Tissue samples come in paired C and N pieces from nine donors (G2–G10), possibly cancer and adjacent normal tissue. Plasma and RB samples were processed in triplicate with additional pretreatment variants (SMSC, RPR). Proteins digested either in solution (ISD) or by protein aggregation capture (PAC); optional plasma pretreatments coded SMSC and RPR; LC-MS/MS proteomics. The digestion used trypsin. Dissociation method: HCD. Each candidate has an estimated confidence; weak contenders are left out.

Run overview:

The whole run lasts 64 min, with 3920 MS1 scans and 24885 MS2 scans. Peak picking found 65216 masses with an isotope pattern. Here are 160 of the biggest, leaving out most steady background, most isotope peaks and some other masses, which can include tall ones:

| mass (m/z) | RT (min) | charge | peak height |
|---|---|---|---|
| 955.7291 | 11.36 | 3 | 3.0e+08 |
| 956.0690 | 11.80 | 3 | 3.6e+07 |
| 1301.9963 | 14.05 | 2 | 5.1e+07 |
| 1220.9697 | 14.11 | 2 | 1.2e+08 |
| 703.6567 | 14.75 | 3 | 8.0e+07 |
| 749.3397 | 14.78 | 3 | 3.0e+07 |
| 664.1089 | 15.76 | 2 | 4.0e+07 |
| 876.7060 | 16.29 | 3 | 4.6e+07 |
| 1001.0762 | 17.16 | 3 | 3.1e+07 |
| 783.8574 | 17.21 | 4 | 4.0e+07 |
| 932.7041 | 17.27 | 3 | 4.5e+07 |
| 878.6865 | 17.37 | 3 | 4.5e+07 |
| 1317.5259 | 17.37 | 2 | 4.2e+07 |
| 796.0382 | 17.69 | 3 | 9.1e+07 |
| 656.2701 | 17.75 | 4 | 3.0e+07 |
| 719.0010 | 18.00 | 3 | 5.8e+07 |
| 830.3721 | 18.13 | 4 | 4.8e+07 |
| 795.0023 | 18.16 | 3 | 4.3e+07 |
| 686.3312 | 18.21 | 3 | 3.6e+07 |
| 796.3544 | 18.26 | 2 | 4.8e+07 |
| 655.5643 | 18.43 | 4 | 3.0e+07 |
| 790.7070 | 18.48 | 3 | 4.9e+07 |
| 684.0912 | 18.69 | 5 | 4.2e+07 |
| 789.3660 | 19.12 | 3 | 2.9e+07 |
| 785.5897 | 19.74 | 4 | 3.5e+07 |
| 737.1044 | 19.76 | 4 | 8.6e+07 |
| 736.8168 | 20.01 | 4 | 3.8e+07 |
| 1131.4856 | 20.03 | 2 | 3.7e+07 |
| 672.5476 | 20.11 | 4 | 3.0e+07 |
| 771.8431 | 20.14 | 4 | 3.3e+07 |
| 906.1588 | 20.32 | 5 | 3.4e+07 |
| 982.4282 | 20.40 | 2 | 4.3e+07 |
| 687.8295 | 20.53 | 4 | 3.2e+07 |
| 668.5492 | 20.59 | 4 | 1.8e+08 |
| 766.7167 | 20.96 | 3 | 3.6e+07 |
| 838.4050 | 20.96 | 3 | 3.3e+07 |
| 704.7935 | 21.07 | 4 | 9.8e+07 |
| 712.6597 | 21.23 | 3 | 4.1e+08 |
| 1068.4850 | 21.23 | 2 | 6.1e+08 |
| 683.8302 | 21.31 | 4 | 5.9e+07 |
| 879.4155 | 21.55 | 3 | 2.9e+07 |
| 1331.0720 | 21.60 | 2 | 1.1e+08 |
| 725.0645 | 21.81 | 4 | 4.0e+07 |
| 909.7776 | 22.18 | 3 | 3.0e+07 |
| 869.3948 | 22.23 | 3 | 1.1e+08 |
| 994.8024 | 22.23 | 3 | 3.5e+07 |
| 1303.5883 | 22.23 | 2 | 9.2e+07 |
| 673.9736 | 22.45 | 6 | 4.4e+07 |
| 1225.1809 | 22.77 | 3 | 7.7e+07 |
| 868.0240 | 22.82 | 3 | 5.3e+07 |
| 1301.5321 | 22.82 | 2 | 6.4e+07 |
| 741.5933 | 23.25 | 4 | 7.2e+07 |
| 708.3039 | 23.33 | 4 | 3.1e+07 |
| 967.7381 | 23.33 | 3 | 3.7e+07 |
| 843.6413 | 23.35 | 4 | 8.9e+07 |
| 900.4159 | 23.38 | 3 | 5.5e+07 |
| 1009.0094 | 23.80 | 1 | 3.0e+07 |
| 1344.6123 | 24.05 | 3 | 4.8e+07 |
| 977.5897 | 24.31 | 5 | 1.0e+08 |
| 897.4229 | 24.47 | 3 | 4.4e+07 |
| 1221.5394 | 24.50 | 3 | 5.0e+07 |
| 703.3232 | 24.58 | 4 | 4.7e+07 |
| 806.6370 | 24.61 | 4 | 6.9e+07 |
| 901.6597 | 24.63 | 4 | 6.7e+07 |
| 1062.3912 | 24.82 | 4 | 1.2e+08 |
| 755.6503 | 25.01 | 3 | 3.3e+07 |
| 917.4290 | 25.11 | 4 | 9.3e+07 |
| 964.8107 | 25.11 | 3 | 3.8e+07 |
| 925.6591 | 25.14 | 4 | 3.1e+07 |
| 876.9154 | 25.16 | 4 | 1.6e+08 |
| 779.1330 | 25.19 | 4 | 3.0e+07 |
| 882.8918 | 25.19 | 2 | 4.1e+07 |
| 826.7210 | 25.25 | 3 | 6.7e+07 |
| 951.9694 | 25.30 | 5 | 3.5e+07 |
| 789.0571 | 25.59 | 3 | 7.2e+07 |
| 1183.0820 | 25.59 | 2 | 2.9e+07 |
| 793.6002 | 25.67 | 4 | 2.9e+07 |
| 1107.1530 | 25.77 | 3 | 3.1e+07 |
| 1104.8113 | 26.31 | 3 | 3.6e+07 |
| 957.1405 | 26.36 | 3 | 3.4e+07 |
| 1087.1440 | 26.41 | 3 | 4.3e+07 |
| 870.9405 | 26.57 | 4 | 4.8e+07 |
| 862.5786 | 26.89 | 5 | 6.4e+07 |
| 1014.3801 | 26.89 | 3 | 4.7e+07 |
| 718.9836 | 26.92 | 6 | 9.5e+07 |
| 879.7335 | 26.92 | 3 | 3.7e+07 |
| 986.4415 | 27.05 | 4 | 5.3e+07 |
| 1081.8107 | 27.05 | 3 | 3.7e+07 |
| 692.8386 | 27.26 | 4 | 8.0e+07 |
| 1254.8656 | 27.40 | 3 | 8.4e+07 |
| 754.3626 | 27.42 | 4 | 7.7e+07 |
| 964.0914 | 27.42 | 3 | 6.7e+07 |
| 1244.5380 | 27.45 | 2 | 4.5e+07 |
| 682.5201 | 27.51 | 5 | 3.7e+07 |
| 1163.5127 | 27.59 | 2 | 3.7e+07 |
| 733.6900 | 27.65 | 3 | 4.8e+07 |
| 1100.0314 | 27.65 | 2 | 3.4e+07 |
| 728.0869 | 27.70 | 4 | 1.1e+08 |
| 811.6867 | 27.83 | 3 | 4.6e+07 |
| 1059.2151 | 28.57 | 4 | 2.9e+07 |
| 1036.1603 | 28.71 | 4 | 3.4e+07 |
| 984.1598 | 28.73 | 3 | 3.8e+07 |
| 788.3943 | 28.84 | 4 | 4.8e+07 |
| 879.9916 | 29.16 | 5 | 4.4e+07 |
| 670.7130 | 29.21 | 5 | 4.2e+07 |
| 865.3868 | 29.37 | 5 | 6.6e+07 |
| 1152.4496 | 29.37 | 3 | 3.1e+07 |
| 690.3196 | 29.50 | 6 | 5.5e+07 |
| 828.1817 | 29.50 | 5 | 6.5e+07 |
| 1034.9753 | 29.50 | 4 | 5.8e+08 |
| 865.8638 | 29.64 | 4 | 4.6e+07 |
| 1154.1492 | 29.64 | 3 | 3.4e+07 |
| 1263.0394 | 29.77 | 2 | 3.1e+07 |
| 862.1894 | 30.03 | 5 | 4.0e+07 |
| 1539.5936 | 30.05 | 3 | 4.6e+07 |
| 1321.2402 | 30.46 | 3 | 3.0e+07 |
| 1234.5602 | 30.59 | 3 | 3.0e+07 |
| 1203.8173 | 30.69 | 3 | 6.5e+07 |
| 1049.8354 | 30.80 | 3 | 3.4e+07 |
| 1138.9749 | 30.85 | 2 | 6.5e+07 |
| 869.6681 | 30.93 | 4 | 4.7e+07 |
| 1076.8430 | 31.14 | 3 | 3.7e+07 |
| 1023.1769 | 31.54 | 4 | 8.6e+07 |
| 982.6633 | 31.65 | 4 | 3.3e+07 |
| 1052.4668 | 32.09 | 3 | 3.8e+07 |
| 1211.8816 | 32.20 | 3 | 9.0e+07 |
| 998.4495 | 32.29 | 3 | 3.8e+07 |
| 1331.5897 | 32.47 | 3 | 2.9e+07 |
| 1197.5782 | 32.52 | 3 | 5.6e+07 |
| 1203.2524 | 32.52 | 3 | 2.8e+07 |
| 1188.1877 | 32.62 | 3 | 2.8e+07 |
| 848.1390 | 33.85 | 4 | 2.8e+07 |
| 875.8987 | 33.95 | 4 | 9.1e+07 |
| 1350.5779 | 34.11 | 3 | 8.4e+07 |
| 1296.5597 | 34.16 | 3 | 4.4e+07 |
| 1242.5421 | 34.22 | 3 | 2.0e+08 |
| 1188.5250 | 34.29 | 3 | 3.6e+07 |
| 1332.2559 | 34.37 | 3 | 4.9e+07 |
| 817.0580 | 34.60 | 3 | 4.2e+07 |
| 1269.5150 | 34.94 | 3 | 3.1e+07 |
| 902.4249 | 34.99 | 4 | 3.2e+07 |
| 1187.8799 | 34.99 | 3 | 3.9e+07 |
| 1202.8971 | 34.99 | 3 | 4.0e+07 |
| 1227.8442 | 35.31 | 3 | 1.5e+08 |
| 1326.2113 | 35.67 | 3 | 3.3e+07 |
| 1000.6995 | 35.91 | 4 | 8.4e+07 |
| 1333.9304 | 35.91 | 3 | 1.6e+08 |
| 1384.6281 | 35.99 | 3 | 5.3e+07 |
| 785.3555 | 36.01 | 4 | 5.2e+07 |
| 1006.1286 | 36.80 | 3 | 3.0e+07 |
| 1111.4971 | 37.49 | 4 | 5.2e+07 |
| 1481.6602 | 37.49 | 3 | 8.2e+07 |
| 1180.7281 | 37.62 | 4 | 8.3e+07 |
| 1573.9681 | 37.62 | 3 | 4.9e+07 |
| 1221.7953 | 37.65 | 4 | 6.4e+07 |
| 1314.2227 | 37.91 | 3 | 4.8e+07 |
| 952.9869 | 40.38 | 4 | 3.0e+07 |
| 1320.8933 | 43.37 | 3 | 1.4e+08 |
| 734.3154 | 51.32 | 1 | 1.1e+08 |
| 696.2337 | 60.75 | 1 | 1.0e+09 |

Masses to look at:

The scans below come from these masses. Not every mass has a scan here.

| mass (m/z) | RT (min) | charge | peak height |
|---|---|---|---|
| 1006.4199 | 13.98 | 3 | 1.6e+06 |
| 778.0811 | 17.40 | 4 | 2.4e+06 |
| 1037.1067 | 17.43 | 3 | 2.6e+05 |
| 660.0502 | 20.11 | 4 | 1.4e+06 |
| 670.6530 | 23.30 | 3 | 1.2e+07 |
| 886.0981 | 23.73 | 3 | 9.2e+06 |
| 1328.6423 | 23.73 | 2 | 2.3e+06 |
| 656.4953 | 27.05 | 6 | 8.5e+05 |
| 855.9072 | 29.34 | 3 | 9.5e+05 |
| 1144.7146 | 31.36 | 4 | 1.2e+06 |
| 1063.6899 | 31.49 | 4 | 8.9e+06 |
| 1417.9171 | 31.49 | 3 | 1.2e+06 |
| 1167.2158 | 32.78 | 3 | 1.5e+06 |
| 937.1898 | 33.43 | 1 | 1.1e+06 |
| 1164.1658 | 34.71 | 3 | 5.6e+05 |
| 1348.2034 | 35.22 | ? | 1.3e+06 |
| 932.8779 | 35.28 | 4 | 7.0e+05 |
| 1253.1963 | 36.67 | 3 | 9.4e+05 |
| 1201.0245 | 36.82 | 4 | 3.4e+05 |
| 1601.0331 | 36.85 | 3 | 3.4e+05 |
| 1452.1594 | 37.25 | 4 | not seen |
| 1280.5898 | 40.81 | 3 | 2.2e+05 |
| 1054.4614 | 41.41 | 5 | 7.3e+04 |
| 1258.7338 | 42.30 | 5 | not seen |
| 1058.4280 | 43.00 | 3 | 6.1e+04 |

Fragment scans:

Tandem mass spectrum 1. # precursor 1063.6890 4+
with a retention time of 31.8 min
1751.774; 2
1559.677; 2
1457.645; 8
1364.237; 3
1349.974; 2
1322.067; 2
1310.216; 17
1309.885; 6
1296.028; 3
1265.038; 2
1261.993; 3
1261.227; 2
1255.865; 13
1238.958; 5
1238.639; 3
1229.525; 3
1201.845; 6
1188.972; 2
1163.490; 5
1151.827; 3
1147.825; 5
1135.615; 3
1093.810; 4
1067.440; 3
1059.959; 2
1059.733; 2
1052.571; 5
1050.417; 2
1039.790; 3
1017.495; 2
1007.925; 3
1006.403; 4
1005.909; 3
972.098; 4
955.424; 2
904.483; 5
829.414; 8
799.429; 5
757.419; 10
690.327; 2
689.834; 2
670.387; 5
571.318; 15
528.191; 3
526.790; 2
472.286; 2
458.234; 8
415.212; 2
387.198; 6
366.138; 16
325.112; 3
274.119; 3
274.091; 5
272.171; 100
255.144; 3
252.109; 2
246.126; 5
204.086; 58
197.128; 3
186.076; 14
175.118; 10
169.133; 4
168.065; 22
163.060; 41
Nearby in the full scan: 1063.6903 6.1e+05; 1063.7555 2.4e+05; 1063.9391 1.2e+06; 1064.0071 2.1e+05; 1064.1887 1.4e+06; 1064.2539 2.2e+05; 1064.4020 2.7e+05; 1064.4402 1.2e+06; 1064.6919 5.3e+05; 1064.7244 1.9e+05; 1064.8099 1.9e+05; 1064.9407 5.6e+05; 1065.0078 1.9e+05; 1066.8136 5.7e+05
ID: HNNDTQHIWESDSNEFSVIADPR with an N-glycan of about 1541 Da, composition not settled - 90%
Peak identities: 168.065 [oxonium HexNAc-2H2O], 175.118 [y1], 186.076 [oxonium HexNAc-H2O], 204.086 [oxonium HexNAc], 252.109 [b2], 255.144 [y2-NH3], 272.171 [y2], 366.138 [oxonium HexHexNAc], 387.198 [y3], 458.234 [y4], 528.191 [oxonium Hex2HexNAc], 571.318 [y5], 670.387 [y6], 757.419 [y7], 904.483 [y8], 972.098 [Y1(3+)], 1039.790 [Y2(3+)], 1093.810 [Y3(3+)], 1147.825 [Y4(3+)], 1201.845 [Y5(3+)], 1457.645 [Y1(2+)], 1751.774 [y15]

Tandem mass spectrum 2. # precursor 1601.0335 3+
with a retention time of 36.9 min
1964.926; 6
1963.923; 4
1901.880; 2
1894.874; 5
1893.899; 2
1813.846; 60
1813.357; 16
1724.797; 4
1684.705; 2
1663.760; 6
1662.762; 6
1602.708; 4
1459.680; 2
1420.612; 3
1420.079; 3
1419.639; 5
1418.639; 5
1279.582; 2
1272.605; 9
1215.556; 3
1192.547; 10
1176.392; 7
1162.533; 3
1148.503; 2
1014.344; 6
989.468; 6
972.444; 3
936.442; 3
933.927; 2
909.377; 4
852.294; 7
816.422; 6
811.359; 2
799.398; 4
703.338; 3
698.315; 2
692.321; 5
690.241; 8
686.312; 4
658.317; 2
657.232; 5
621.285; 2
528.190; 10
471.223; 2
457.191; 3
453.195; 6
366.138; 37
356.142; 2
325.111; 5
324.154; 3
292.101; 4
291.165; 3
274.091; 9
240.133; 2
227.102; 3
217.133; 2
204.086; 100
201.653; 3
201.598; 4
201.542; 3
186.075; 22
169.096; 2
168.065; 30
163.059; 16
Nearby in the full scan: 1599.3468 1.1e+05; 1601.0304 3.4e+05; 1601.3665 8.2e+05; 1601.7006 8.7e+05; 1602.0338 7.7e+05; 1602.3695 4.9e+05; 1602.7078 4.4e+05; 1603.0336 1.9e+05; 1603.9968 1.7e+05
ID: no peptide assigned

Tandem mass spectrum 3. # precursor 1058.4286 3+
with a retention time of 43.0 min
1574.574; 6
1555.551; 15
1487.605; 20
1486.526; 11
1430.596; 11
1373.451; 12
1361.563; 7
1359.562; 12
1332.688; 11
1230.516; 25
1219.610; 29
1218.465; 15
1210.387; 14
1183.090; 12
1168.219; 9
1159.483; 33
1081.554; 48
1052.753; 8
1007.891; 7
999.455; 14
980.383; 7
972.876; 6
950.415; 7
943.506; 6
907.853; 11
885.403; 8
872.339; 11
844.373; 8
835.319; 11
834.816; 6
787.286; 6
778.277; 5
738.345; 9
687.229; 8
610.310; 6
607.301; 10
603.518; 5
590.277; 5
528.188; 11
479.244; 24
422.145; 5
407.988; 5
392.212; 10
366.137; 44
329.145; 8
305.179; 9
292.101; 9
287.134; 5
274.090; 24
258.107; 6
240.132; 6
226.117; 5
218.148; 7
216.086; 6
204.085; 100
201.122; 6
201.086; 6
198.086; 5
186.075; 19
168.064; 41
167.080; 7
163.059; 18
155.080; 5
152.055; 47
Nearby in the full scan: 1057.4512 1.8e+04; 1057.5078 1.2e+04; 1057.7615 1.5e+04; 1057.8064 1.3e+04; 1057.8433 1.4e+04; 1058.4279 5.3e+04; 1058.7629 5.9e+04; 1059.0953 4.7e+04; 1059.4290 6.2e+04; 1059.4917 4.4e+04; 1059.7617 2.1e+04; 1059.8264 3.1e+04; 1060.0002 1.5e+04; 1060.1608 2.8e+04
ID: GTGAGGDSGPEEDY[Phospho]LSLGAEAC[Carbamidomethyl]NFMQSSSAK - 80% or GTGAGGDS[Phospho]GPEEDYLSLGAEAC[Carbamidomethyl]NFMQSSSAK - 15%
Peak identities, taking the likeliest candidate: 198.086 [b3-H2O], 201.122 [y2-NH3], 218.148 [y2], 258.107 [internal-GAE], 287.134 [b4], 305.179 [y3], 329.145 [internal-GAEA], 392.212 [y4], 422.145 [internal-C[Carbamidomethyl]NF], 479.244 [y5], 590.277 [y6-NH3], 607.301 [y6], 738.345 [y7], 844.373 [y16(2+)], 885.403 [y8], 999.455 [y9], 1052.753 [prec-NH3(3+)], 1159.483 [y10], 1230.516 [y11], 1359.562 [y12], 1373.451 [b14], 1430.596 [y13], 1486.526 [b15], 1487.605 [y14], 1555.551 [b16-H2O]

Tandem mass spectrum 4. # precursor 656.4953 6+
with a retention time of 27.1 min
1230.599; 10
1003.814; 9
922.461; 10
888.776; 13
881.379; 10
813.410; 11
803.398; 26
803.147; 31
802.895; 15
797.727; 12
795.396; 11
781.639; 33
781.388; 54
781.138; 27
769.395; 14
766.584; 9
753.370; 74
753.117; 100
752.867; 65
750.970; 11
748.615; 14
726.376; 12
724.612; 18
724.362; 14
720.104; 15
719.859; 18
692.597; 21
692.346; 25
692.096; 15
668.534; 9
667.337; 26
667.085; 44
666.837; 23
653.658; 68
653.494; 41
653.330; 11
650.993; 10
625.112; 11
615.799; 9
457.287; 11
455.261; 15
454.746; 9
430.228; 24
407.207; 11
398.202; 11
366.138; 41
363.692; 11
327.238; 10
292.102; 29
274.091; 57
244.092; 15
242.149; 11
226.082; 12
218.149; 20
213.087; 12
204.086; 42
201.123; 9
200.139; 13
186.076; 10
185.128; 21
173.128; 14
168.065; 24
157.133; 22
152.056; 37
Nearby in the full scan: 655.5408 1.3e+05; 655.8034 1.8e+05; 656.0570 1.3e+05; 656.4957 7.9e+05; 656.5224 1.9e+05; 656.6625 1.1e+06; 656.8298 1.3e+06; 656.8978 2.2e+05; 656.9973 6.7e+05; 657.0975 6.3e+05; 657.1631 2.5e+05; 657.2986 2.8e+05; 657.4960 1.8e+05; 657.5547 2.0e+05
ID: LAGIENQSLDQTPQSHSSEQIQAIKEEEEEKGKPR - 60%
Peak identities: 157.133 [a2], 185.128 [b2], 242.149 [b3], 457.287 [y4], 615.799 [y10(2+)], 653.494 [prec-H2O(6+)], 653.658 [prec-NH3(6+)], 726.376 [b7], 795.396 [b8-H2O], 813.410 [b8], 888.776 [y23(3+)], 922.461 [y24(3+)], 1230.599 [y10]

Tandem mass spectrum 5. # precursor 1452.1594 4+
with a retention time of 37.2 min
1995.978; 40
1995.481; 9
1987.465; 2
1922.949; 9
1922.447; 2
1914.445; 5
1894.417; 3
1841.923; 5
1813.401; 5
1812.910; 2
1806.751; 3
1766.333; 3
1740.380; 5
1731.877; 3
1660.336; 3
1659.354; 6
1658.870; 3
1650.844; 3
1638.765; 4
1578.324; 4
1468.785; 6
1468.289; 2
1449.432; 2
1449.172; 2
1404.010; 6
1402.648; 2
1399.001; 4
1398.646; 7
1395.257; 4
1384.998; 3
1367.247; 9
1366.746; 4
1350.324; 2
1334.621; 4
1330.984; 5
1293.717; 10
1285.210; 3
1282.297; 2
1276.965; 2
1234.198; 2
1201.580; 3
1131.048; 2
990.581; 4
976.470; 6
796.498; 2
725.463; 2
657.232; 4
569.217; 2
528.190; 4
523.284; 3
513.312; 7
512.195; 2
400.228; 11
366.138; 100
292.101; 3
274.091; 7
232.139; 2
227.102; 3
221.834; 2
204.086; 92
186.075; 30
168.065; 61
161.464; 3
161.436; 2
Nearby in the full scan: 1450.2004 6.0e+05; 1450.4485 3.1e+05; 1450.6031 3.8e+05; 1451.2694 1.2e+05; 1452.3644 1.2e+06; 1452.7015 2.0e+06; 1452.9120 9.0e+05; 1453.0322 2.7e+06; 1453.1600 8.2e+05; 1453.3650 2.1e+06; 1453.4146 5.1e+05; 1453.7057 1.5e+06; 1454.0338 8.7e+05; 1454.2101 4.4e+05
ID: QEDRQLINALQINNTAVGHALVLPAGR plus an N-glycan near 2894 Da; its composition is open - 90%
Peak identities: 168.065 [oxonium HexNAc-2H2O], 186.075 [oxonium HexNAc-H2O], 204.086 [oxonium HexNAc], 232.139 [y2], 274.091 [oxonium NeuAc-H2O], 292.101 [oxonium NeuAc], 366.138 [oxonium HexHexNAc], 400.228 [y4], 513.312 [y5], 528.190 [oxonium Hex2HexNAc], 657.232 [oxonium HexHexNAcNeuAc], 725.463 [y7], 796.498 [y8], 990.581 [y10], 1650.844 [b14], 1659.354 [Y2(2+)], 1740.380 [Y3(2+)]

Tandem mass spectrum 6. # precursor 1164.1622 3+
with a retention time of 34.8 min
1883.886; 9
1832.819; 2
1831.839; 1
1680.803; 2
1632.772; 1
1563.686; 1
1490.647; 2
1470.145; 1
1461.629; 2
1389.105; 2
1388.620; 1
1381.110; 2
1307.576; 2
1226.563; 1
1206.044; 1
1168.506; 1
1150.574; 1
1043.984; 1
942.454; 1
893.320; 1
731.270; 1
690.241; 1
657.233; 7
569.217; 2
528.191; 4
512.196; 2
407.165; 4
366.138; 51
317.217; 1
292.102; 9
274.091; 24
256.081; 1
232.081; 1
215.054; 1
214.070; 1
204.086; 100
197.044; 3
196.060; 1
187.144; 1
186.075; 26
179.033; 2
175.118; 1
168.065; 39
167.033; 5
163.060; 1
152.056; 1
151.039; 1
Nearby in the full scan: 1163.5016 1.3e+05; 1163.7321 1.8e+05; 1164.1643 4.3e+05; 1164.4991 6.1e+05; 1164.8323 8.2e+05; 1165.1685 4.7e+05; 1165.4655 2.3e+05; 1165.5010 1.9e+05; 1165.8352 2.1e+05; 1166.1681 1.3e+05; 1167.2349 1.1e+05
ID: no confident match

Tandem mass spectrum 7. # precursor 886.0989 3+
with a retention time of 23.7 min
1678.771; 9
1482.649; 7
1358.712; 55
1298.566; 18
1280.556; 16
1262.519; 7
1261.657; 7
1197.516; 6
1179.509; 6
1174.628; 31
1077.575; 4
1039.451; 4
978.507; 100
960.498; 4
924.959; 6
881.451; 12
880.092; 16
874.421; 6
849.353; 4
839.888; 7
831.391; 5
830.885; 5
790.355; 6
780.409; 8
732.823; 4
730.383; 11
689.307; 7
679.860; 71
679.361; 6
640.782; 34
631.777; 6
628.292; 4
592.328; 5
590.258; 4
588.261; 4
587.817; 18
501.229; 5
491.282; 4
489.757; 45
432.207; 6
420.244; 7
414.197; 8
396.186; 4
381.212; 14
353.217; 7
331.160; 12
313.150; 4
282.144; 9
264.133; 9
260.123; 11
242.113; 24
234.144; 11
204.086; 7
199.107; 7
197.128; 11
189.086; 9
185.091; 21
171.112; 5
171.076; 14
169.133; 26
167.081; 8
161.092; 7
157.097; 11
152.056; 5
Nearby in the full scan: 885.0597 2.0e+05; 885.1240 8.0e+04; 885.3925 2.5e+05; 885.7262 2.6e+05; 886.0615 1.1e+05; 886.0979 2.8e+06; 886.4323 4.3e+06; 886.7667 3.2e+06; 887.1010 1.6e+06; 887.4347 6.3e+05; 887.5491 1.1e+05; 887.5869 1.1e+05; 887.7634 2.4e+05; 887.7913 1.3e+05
ID: TSAATSSTTSGSGTTPSPVPTTSTASVSK - 99%
Peak identities: 157.097 [internal-PS-CO], 161.092 [a2], 167.081 [internal-PS-H2O], 169.133 [internal-PV-CO], 171.076 [b2-H2O], 171.112 [internal-TP-CO], 185.091 [internal-PS], 189.086 [b2], 197.128 [internal-PV], 199.107 [internal-TP], 234.144 [y2], 242.113 [b3-H2O], 260.123 [b3], 264.133 [internal-PSP-H2O], 282.144 [internal-PSP], 313.150 [b4-H2O], 331.160 [b4], 381.212 [internal-PSPV], 414.197 [b5-H2O], 420.244 [y4], 432.207 [b5], 489.757 [y10(2+)], 491.282 [y5], 501.229 [b6-H2O], 587.817 [y12(2+)], 588.261 [b7-H2O], 592.328 [y6], 679.361 [y7], 679.860 [y14(2+)], 689.307 [b8-H2O], 730.383 [y15(2+)], 780.409 [y8], 790.355 [b9-H2O], 880.092 [prec-H2O(3+)], 881.451 [y9], 924.959 [y20(2+)], 960.498 [y10-H2O], 978.507 [y10], 1039.451 [b12], 1077.575 [y11], 1174.628 [y12], 1179.509 [b14-H2O], 1197.516 [b14], 1261.657 [y13], 1280.556 [b15-H2O], 1298.566 [b15], 1358.712 [y14], 1482.649 [b17], 1678.771 [b19]

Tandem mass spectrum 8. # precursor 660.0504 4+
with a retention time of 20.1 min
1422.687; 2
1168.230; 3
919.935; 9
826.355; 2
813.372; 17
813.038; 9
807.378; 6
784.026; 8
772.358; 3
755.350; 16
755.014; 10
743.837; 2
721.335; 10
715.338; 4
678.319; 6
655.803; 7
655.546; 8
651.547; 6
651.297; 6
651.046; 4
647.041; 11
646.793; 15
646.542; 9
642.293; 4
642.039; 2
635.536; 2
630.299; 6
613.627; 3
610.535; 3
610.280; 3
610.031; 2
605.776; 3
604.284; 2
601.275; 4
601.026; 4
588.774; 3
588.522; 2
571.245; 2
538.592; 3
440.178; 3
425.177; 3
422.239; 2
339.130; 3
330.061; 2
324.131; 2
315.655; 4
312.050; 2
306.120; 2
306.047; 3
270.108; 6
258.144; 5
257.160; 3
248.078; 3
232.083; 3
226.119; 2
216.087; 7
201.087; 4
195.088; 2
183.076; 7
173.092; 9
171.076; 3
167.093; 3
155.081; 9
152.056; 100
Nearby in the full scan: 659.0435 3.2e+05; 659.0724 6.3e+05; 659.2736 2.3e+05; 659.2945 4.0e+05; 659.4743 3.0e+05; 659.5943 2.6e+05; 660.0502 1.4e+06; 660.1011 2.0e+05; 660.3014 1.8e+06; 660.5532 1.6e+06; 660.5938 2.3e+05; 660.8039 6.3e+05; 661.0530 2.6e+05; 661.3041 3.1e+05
ID: EASSTEGHPGAPSPQHTDQTEAFQK - 90%
Peak identities: 173.092 [a2], 183.076 [b2-H2O], 201.087 [b2], 226.119 [internal-PGA], 257.160 [y2-H2O], 258.144 [y2-NH3], 270.108 [b3-H2O], 306.120 [internal-EGH-H2O], 324.131 [internal-EGH], 422.239 [y3], 425.177 [internal-TEGH], 538.592 [y14(3+)], 610.031 [y23(4+)], 610.280 [y23(4+) 13C], 610.535 [y23(4+) 13C2], 613.627 [y17(3+)], 655.546 [prec-H2O(4+)], 655.803 [prec-H2O(4+) 13C], 678.319 [y19(3+)], 715.338 [y12(2+)], 721.335 [y20(3+)], 755.014 [y21(3+)], 755.350 [y21(3+) 13C], 784.026 [y22(3+)], 807.378 [y14(2+)], 813.038 [y23(3+)], 813.372 [y23(3+) 13C], 919.935 [y17(2+)]

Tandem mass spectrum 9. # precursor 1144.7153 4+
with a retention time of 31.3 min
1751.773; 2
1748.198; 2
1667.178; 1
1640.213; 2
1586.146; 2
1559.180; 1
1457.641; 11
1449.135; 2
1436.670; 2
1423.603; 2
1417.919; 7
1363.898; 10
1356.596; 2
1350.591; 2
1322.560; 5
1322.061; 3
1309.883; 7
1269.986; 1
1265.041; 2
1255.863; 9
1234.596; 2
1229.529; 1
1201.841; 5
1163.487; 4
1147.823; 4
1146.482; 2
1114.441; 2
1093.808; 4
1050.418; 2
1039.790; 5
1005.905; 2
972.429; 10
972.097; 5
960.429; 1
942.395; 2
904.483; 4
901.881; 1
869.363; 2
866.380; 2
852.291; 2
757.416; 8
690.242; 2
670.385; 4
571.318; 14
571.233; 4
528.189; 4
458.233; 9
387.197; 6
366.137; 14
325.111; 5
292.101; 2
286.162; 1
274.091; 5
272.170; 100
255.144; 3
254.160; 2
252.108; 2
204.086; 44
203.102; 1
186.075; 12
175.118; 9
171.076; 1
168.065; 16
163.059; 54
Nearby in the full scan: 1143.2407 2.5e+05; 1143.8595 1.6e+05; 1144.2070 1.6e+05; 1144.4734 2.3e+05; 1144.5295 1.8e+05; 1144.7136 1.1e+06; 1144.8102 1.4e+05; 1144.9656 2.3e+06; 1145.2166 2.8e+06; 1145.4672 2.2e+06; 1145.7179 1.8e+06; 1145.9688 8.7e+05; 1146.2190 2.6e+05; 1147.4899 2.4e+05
ID: HNNDTQHIWESDSNEFSVIADPR plus an N-glycan near 1865 Da; its composition is open - 90%
Peak identities: 168.065 [oxonium HexNAc-2H2O], 175.118 [y1], 186.075 [oxonium HexNAc-H2O], 204.086 [oxonium HexNAc], 252.108 [b2], 254.160 [y2-H2O], 255.144 [y2-NH3], 272.170 [y2], 286.162 [y5(2+)], 366.137 [oxonium HexHexNAc], 387.197 [y3], 458.233 [y4], 528.189 [oxonium Hex2HexNAc], 571.318 [y5], 670.385 [y6], 757.416 [y7], 904.483 [y8], 960.429 [b8], 972.097 [Y1(3+)], 972.429 [Y1(3+) 13C], 1039.790 [Y2(3+)], 1093.808 [Y3(3+)], 1147.823 [Y4(3+)], 1201.841 [Y5(3+)], 1234.596 [y11], 1436.670 [y13], 1457.641 [Y1(2+)], 1559.180 [Y2(2+)], 1640.213 [Y3(2+)], 1751.773 [y15]

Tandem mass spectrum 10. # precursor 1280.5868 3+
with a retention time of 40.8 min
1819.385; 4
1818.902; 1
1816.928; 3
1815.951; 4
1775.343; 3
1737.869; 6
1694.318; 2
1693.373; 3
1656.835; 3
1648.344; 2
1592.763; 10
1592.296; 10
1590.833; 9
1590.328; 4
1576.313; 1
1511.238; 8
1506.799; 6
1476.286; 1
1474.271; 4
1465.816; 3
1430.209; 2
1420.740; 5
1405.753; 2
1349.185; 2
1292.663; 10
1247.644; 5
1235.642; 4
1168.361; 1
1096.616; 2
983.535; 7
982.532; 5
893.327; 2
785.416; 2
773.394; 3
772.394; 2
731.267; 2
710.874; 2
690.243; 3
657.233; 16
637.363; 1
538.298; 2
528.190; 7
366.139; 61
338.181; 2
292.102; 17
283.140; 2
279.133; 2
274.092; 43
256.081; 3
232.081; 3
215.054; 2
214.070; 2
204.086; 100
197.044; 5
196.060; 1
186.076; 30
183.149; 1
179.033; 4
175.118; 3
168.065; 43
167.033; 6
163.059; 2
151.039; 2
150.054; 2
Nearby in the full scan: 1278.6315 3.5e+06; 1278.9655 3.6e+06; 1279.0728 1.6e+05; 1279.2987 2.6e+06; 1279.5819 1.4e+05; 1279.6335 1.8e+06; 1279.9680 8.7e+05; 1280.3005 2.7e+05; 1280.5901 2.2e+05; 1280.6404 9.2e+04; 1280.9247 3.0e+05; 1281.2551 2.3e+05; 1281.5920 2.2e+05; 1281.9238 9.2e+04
ID: VSVNTAN[Glycan:HexNAc3Hex4NeuAc1]VTLGPQLMEVTVYR - 90%
Peak identities: 168.065 [oxonium HexNAc-2H2O], 175.118 [y1], 186.076 [oxonium HexNAc-H2O], 204.086 [oxonium HexNAc], 274.092 [oxonium NeuAc-H2O], 283.140 [internal-GPQ], 292.102 [oxonium NeuAc], 338.181 [y2], 366.139 [oxonium HexHexNAc], 528.190 [oxonium Hex2HexNAc], 538.298 [y4], 637.363 [y5], 657.233 [oxonium HexHexNAcNeuAc], 785.416 [b8], 1235.642 [y10], 1247.644 [Y1(2+)], 1292.663 [y11], 1349.185 [Y2(2+)], 1405.753 [y12], 1430.209 [Y3(2+)], 1506.799 [y13], 1511.238 [Y4(2+)]

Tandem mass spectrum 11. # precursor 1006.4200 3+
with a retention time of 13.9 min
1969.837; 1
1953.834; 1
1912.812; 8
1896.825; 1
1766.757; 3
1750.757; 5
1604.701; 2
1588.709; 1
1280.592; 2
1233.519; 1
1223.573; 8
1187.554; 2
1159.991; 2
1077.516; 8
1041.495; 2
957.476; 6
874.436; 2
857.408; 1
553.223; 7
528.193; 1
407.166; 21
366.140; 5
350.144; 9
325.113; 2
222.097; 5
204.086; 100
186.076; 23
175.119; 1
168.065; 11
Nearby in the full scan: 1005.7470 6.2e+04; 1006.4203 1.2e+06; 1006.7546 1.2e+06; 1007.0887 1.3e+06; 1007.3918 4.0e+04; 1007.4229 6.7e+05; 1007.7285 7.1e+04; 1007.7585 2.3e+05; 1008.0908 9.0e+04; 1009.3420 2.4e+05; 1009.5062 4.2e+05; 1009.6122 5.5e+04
ID: no reliable match

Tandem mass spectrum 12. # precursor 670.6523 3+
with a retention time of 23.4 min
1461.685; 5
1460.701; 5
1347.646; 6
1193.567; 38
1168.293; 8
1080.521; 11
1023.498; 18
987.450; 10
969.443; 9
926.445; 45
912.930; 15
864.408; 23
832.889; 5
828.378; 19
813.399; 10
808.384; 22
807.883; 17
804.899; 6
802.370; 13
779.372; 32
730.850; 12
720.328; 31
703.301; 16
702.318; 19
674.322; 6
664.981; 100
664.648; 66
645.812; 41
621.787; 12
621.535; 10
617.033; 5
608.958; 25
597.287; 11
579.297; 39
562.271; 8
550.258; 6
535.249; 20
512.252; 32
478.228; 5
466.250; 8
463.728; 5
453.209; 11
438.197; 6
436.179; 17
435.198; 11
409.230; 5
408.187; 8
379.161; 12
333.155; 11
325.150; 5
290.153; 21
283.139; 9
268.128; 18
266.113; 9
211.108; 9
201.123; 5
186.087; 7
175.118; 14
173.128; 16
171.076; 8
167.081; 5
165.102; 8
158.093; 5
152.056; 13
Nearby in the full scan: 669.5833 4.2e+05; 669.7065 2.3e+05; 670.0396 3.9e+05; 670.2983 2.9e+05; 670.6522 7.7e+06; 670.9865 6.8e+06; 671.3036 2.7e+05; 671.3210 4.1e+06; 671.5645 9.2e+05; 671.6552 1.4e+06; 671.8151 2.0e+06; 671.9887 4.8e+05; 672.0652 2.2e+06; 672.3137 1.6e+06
ID: ANFRC[Carbamidomethyl]AM[Oxidation]NSLPDIEEVK - 80%
Peak identities: 158.093 [a2], 186.087 [b2], 325.150 [b5(2+)], 333.155 [b3], 608.958 [y15(3+)], 645.812 [y11(2+)], 664.648 [prec-H2O(3+)], 664.981 [prec-NH3(3+)], 702.318 [b6-H2O], 703.301 [b6-NH3], 720.328 [b6], 912.930 [y15(2+)]

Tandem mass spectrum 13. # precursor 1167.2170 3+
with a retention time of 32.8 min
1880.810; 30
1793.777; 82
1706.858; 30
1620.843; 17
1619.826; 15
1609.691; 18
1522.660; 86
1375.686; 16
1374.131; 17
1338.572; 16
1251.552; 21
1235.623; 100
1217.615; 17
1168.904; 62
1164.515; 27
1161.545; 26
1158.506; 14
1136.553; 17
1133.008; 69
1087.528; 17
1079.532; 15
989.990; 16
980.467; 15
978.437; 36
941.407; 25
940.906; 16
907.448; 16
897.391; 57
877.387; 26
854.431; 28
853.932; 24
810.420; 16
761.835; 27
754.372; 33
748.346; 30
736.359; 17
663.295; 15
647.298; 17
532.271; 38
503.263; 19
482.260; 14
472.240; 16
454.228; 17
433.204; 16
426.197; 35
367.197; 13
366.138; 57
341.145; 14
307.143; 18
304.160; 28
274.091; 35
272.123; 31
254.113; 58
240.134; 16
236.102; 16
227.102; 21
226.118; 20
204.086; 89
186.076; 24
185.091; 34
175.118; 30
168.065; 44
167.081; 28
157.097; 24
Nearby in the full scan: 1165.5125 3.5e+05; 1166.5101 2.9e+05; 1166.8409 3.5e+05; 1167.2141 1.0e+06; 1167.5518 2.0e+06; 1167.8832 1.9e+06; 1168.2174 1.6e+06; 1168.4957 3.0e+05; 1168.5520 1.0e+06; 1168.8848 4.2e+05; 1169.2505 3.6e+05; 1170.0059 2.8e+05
ID: EAKPGAAEPEVGVPSSLSPSSPSSSWTETDVEER - 99%
Peak identities: 157.097 [internal-VG], 167.081 [internal-PS-H2O], 175.118 [y1], 185.091 [internal-PS], 226.118 [internal-PGA], 227.102 [internal-EP], 254.113 [internal-AAE-H2O], 272.123 [internal-AAE], 304.160 [y2], 426.197 [internal-PGAAE], 433.204 [y3], 472.240 [internal-PSSLS], 482.260 [internal-PEVGV], 532.271 [y4], 647.298 [y5], 736.359 [b8-H2O], 748.346 [y6], 754.372 [b8], 761.835 [y13(2+)], 810.420 [b17(2+)], 853.932 [b18(2+)], 854.431 [b18(2+) 13C], 877.387 [y7], 897.391 [y16(2+)], 940.906 [y17(2+)], 941.407 [y17(2+) 13C], 978.437 [y8], 980.467 [b10], 1079.532 [b11], 1133.008 [y21(2+)], 1136.553 [b12], 1161.545 [prec-NH3(3+)], 1164.515 [y9], 1217.615 [b13-H2O], 1235.623 [b13], 1251.552 [y10], 1338.572 [y11], 1522.660 [y13], 1609.691 [y14], 1619.826 [b17], 1620.843 [b17 13C], 1706.858 [b18], 1793.777 [y16], 1880.810 [y17]

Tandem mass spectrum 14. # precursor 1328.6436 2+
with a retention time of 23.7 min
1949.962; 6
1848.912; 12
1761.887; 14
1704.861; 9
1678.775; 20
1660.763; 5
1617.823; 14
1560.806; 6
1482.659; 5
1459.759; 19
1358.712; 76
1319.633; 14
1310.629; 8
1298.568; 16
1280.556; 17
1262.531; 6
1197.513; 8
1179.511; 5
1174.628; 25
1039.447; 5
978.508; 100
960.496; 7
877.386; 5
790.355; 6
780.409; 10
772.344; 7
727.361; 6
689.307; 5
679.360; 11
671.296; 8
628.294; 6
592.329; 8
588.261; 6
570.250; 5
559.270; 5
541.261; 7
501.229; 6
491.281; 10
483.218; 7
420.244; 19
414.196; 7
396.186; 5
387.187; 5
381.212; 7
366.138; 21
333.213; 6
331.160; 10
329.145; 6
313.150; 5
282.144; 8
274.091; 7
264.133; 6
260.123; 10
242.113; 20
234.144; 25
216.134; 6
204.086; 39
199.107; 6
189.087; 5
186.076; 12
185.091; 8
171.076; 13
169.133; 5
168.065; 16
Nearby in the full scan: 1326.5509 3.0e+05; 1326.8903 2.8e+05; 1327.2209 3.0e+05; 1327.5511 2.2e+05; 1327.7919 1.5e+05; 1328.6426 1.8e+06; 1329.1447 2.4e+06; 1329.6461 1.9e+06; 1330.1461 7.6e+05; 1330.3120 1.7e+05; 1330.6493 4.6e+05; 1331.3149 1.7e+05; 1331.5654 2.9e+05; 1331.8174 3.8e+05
The same neutral mass as scan 7, at another charge and at about the same time. Recurring here: scan 7's y4, y5, y6, y7, y8, y10, y12 and y14.
ID: TSAATSSTTSGSGTTPSPVPTTSTASVSK - 99%
Peak identities: 171.076 [b2-H2O], 185.091 [internal-PS], 189.087 [b2], 199.107 [internal-TP], 216.134 [y2-H2O], 234.144 [y2], 242.113 [b3-H2O], 260.123 [b3], 264.133 [internal-PSP-H2O], 282.144 [internal-PSP], 313.150 [b4-H2O], 331.160 [b4], 333.213 [y3], 381.212 [internal-PSPV], 387.187 [internal-TTPS], 414.196 [b5-H2O], 420.244 [y4], 491.281 [y5], 501.229 [b6-H2O], 559.270 [internal-PTTSTA], 588.261 [b7-H2O], 592.329 [y6], 679.360 [y7], 689.307 [b8-H2O], 780.409 [y8], 790.355 [b9-H2O], 877.386 [b10-H2O], 960.496 [y10-H2O], 978.508 [y10], 1039.447 [b12], 1174.628 [y12], 1179.511 [b14-H2O], 1197.513 [b14], 1280.556 [b15-H2O], 1298.568 [b15], 1319.633 [prec-H2O(2+)], 1358.712 [y14], 1459.759 [y15], 1482.659 [b17], 1560.806 [y16], 1617.823 [y17], 1660.763 [b19-H2O], 1678.775 [b19], 1704.861 [y18], 1761.887 [y19], 1848.912 [y20], 1949.962 [y21]

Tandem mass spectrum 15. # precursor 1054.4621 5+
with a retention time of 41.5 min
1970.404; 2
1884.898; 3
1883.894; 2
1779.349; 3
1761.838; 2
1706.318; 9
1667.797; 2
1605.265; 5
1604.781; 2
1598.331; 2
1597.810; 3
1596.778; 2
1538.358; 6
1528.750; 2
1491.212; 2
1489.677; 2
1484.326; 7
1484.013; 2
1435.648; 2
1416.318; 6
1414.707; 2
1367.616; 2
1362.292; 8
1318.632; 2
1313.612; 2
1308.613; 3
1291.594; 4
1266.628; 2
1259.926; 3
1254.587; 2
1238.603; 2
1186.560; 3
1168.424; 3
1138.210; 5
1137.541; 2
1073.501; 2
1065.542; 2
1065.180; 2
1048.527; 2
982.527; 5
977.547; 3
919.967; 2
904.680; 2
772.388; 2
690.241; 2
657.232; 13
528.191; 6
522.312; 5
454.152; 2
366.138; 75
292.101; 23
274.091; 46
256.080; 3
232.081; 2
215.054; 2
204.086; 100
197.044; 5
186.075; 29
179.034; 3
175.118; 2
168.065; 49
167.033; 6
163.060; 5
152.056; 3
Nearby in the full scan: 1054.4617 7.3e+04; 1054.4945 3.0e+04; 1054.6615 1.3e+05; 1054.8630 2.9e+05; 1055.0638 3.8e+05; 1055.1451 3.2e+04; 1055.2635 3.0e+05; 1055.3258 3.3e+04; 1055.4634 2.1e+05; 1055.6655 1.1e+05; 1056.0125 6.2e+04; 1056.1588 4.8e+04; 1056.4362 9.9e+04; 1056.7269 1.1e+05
ID: IN[Glycan:HexNAc4Hex5Fuc1NeuAc1]GTQIC[Carbamidomethyl]PNDLVAFHDFSSDLENVPHLR - 90%
Peak identities: 168.065 [oxonium HexNAc-2H2O], 175.118 [y1], 186.075 [oxonium HexNAc-H2O], 204.086 [oxonium HexNAc], 274.091 [oxonium NeuAc-H2O], 292.101 [oxonium NeuAc], 366.138 [oxonium HexHexNAc], 522.312 [y4], 528.191 [oxonium Hex2HexNAc], 657.232 [oxonium HexHexNAcNeuAc], 977.547 [y8], 1048.527 [y18(2+)], 1186.560 [Y1+Fuc(3+)], 1266.628 [y11], 1291.594 [y22(2+)], 1308.613 [b12-NH3], 1313.612 [Y4(3+)], 1367.616 [Y5(3+)], 1491.212 [y26(2+)], 1604.781 [Y0(2+)], 1706.318 [Y1(2+)], 1779.349 [Y1+Fuc(2+)], 1883.894 [y16], 1884.898 [y16 13C]

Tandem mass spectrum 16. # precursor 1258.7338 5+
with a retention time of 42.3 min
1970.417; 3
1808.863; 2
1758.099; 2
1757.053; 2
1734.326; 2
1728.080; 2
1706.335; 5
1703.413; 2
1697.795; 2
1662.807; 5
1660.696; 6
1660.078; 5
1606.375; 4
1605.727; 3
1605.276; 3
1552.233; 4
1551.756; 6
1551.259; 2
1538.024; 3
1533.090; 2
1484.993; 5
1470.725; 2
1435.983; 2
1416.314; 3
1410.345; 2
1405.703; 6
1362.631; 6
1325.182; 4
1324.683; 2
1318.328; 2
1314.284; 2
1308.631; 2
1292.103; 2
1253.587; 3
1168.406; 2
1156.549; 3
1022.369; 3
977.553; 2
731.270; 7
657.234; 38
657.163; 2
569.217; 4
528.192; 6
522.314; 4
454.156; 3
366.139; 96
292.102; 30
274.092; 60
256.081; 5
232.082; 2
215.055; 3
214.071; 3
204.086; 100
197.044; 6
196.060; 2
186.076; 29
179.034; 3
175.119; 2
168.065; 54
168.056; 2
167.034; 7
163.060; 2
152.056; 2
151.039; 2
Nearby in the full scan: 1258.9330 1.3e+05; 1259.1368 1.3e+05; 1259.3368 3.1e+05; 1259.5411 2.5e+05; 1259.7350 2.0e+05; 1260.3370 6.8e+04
ID: unidentified

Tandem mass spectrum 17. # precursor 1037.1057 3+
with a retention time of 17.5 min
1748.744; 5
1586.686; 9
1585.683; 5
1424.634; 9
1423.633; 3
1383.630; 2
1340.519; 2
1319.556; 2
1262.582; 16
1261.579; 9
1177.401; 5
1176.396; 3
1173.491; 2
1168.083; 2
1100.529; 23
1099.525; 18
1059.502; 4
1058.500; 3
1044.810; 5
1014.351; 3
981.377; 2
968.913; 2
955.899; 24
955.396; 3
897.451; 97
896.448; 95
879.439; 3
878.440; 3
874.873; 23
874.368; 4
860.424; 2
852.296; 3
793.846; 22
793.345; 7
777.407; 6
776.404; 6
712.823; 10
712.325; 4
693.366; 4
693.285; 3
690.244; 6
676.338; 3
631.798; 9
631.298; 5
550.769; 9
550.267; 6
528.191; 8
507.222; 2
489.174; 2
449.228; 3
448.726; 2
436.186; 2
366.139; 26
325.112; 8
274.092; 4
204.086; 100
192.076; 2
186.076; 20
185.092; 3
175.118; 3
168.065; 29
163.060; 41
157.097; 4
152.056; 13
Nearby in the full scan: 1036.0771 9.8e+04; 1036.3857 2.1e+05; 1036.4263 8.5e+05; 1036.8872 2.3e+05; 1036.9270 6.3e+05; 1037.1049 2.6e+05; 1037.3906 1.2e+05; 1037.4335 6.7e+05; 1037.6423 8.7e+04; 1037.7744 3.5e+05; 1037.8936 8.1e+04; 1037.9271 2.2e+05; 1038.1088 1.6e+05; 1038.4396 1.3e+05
ID: SPSEAADEEKEPQKNESSNASEEEAC[Carbamidomethyl]EK - 90%
Peak identities: 157.097 [a2], 185.092 [b2], 436.186 [y3], 507.222 [y4], 968.913 [y17(2+)], 981.377 [y8], 1173.491 [b11], 1319.556 [y23(2+)], 1340.519 [y12]

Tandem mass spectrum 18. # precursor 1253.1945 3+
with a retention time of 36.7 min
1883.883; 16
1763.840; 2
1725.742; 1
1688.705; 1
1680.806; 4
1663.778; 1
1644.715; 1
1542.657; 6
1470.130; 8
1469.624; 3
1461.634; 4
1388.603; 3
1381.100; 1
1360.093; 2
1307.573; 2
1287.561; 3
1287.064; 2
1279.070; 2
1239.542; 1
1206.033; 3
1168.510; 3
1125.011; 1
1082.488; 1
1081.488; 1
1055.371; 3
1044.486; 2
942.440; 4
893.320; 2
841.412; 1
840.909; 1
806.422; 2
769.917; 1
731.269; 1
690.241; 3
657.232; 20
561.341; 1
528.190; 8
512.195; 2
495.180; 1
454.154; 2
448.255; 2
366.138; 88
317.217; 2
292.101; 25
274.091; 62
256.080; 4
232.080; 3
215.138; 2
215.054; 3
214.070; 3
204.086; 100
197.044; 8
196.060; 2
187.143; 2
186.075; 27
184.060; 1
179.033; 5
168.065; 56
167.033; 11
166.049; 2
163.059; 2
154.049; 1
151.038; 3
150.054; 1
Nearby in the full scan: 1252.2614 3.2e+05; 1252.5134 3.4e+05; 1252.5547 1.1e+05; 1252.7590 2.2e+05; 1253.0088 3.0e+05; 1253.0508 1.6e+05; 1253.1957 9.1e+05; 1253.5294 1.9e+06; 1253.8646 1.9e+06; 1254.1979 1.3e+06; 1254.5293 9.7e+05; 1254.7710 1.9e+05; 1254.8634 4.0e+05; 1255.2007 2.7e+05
ID: TLLNASC[Carbamidomethyl]DNMLMGIK plus an N-glycan near 2077 Da; its composition is open - 90%
Peak identities: 168.065 [oxonium HexNAc-2H2O], 186.075 [oxonium HexNAc-H2O], 187.143 [a2], 204.086 [oxonium HexNAc], 215.138 [b2], 317.217 [y3], 366.138 [oxonium HexHexNAc], 448.255 [y4], 512.195 [oxonium HexHexNAcFuc], 528.190 [oxonium Hex2HexNAc], 561.341 [y5], 806.422 [y7], 840.909 [Y0(2+)], 841.412 [Y0(2+) 13C], 942.440 [Y1(2+)], 1081.488 [y9], 1082.488 [y9 13C], 1125.011 [Y3(2+)], 1168.510 [y10], 1206.033 [Y4(2+)], 1239.542 [y11], 1287.064 [Y5(2+)], 1287.561 [Y5(2+) 13C], 1680.806 [Y0], 1883.883 [Y1]

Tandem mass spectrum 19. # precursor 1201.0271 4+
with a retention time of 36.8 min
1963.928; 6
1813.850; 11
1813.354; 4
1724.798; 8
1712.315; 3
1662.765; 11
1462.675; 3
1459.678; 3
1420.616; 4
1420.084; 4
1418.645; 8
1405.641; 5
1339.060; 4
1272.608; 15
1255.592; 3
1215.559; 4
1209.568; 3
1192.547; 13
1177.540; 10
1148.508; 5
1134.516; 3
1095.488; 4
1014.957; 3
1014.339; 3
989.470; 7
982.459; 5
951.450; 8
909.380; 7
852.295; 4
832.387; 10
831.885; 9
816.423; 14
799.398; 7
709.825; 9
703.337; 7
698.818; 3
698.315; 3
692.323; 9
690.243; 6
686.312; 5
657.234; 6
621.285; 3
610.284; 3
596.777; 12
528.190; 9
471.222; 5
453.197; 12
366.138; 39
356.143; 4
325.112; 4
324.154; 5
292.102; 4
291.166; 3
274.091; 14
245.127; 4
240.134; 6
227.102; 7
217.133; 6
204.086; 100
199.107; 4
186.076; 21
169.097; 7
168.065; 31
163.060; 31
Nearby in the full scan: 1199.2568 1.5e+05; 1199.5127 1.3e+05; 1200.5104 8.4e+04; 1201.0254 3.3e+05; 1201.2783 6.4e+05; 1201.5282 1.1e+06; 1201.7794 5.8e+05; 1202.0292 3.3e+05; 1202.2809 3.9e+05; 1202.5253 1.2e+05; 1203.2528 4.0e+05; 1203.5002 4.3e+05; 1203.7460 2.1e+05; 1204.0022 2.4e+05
ID: unknown

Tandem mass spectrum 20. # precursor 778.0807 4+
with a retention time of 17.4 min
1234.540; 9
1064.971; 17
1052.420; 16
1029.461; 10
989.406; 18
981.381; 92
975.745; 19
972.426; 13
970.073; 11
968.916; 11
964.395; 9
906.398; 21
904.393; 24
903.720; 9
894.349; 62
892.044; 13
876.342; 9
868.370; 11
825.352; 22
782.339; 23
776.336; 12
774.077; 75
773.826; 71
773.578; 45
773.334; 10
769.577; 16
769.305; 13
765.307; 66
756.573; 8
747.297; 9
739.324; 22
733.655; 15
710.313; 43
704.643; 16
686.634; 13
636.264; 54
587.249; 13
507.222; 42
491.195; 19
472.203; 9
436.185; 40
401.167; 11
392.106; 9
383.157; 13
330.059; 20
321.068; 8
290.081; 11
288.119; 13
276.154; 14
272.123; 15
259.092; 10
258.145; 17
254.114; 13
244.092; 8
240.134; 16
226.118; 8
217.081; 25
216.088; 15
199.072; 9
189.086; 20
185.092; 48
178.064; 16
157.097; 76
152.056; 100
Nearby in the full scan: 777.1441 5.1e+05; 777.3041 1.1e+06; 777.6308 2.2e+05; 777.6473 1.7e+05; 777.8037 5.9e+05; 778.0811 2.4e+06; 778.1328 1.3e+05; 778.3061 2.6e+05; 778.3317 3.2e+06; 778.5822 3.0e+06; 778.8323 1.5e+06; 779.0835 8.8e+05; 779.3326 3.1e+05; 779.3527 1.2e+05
The same neutral mass as scan 17, at another charge and at about the same time. The peaks in common include that scan's b2, y3, y4, y8 and y17(2+).
ID: SPSEAADEEKEPQKNESSNASEEEAC[Carbamidomethyl]EK - 99%
Peak identities: 157.097 [a2], 185.092 [b2], 189.086 [internal-SE-CO], 199.072 [internal-SE-H2O], 217.081 [internal-SE], 226.118 [internal-PQ], 244.092 [internal-NE], 254.114 [y4(2+)], 258.145 [y2-H2O], 259.092 [internal-EE], 272.123 [b3], 276.154 [y2], 288.119 [internal-SEA], 290.081 [internal-C[Carbamidomethyl]E], 383.157 [y6(2+)], 401.167 [b4], 436.185 [y3], 472.203 [b5], 491.195 [y8(2+)], 507.222 [y4], 587.249 [b11(2+)], 636.264 [y5], 686.634 [b19(3+)], 710.313 [b20(3+)], 739.324 [b21(3+)], 747.297 [y6-H2O], 765.307 [y6], 769.305 [b8-H2O], 773.578 [prec-H2O(4+)], 773.826 [prec-NH3(4+)], 774.077 [prec-NH3(4+) 13C], 782.339 [b22(3+)], 825.352 [b23(3+)], 868.370 [b24(3+)], 876.342 [y7-H2O], 892.044 [b25(3+)], 894.349 [y7], 903.720 [y24(3+)], 968.916 [y17(2+)], 972.426 [b18(2+)], 975.745 [y26(3+)], 981.381 [y8], 1052.420 [y9], 1064.971 [b20(2+)]

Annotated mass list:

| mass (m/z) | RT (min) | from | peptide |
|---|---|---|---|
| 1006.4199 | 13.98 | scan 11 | unknown |
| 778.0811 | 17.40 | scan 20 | SPSEAADEEKEPQKNESSNASEEEAC[Carbamidomethyl]EK |
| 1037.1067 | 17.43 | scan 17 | SPSEAADEEKEPQKNESSNASEEEAC[Carbamidomethyl]EK |
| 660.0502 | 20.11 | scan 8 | EASSTEGHPGAPSPQHTDQTEAFQK |
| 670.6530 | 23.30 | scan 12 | ANFRC[Carbamidomethyl]AM[Oxidation]NSLPDIEEVK (uncertain) |
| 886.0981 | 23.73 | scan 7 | TSAATSSTTSGSGTTPSPVPTTSTASVSK |
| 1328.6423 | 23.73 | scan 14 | TSAATSSTTSGSGTTPSPVPTTSTASVSK |
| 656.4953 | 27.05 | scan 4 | LAGIENQSLDQTPQSHSSEQIQAIKEEEEEKGKPR (uncertain) |
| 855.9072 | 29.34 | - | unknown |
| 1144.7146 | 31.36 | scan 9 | HNNDTQHIWESDSNEFSVIADPR with an N-glycan of about 1865 Da, composition not settled |
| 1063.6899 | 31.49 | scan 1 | HNNDTQHIWESDSNEFSVIADPR carrying about 1541 Da of N-glycan of unsettled composition |
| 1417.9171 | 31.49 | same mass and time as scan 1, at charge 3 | HNNDTQHIWESDSNEFSVIADPR carrying about 1541 Da of N-glycan of unsettled composition |
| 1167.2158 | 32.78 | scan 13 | EAKPGAAEPEVGVPSSLSPSSPSSSWTETDVEER |
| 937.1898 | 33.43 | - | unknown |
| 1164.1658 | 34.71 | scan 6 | unknown |
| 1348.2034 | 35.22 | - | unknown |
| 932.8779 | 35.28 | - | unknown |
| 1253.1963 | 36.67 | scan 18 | TLLNASC[Carbamidomethyl]DNMLMGIK with an N-glycan of about 2077 Da, composition not settled |
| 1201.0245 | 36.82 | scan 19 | unknown |
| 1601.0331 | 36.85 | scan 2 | unknown |
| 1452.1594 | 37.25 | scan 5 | QEDRQLINALQINNTAVGHALVLPAGR carrying about 2894 Da of N-glycan of unsettled composition |
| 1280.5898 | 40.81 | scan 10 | VSVNTAN[Glycan:HexNAc3Hex4NeuAc1]VTLGPQLMEVTVYR |
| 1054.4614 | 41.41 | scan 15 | IN[Glycan:HexNAc4Hex5Fuc1NeuAc1]GTQIC[Carbamidomethyl]PNDLVAFHDFSSDLENVPHLR |
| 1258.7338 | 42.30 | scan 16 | unknown |
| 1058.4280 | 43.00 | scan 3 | GTGAGGDSGPEEDY[Phospho]LSLGAEAC[Carbamidomethyl]NFMQSSSAK (site uncertain) |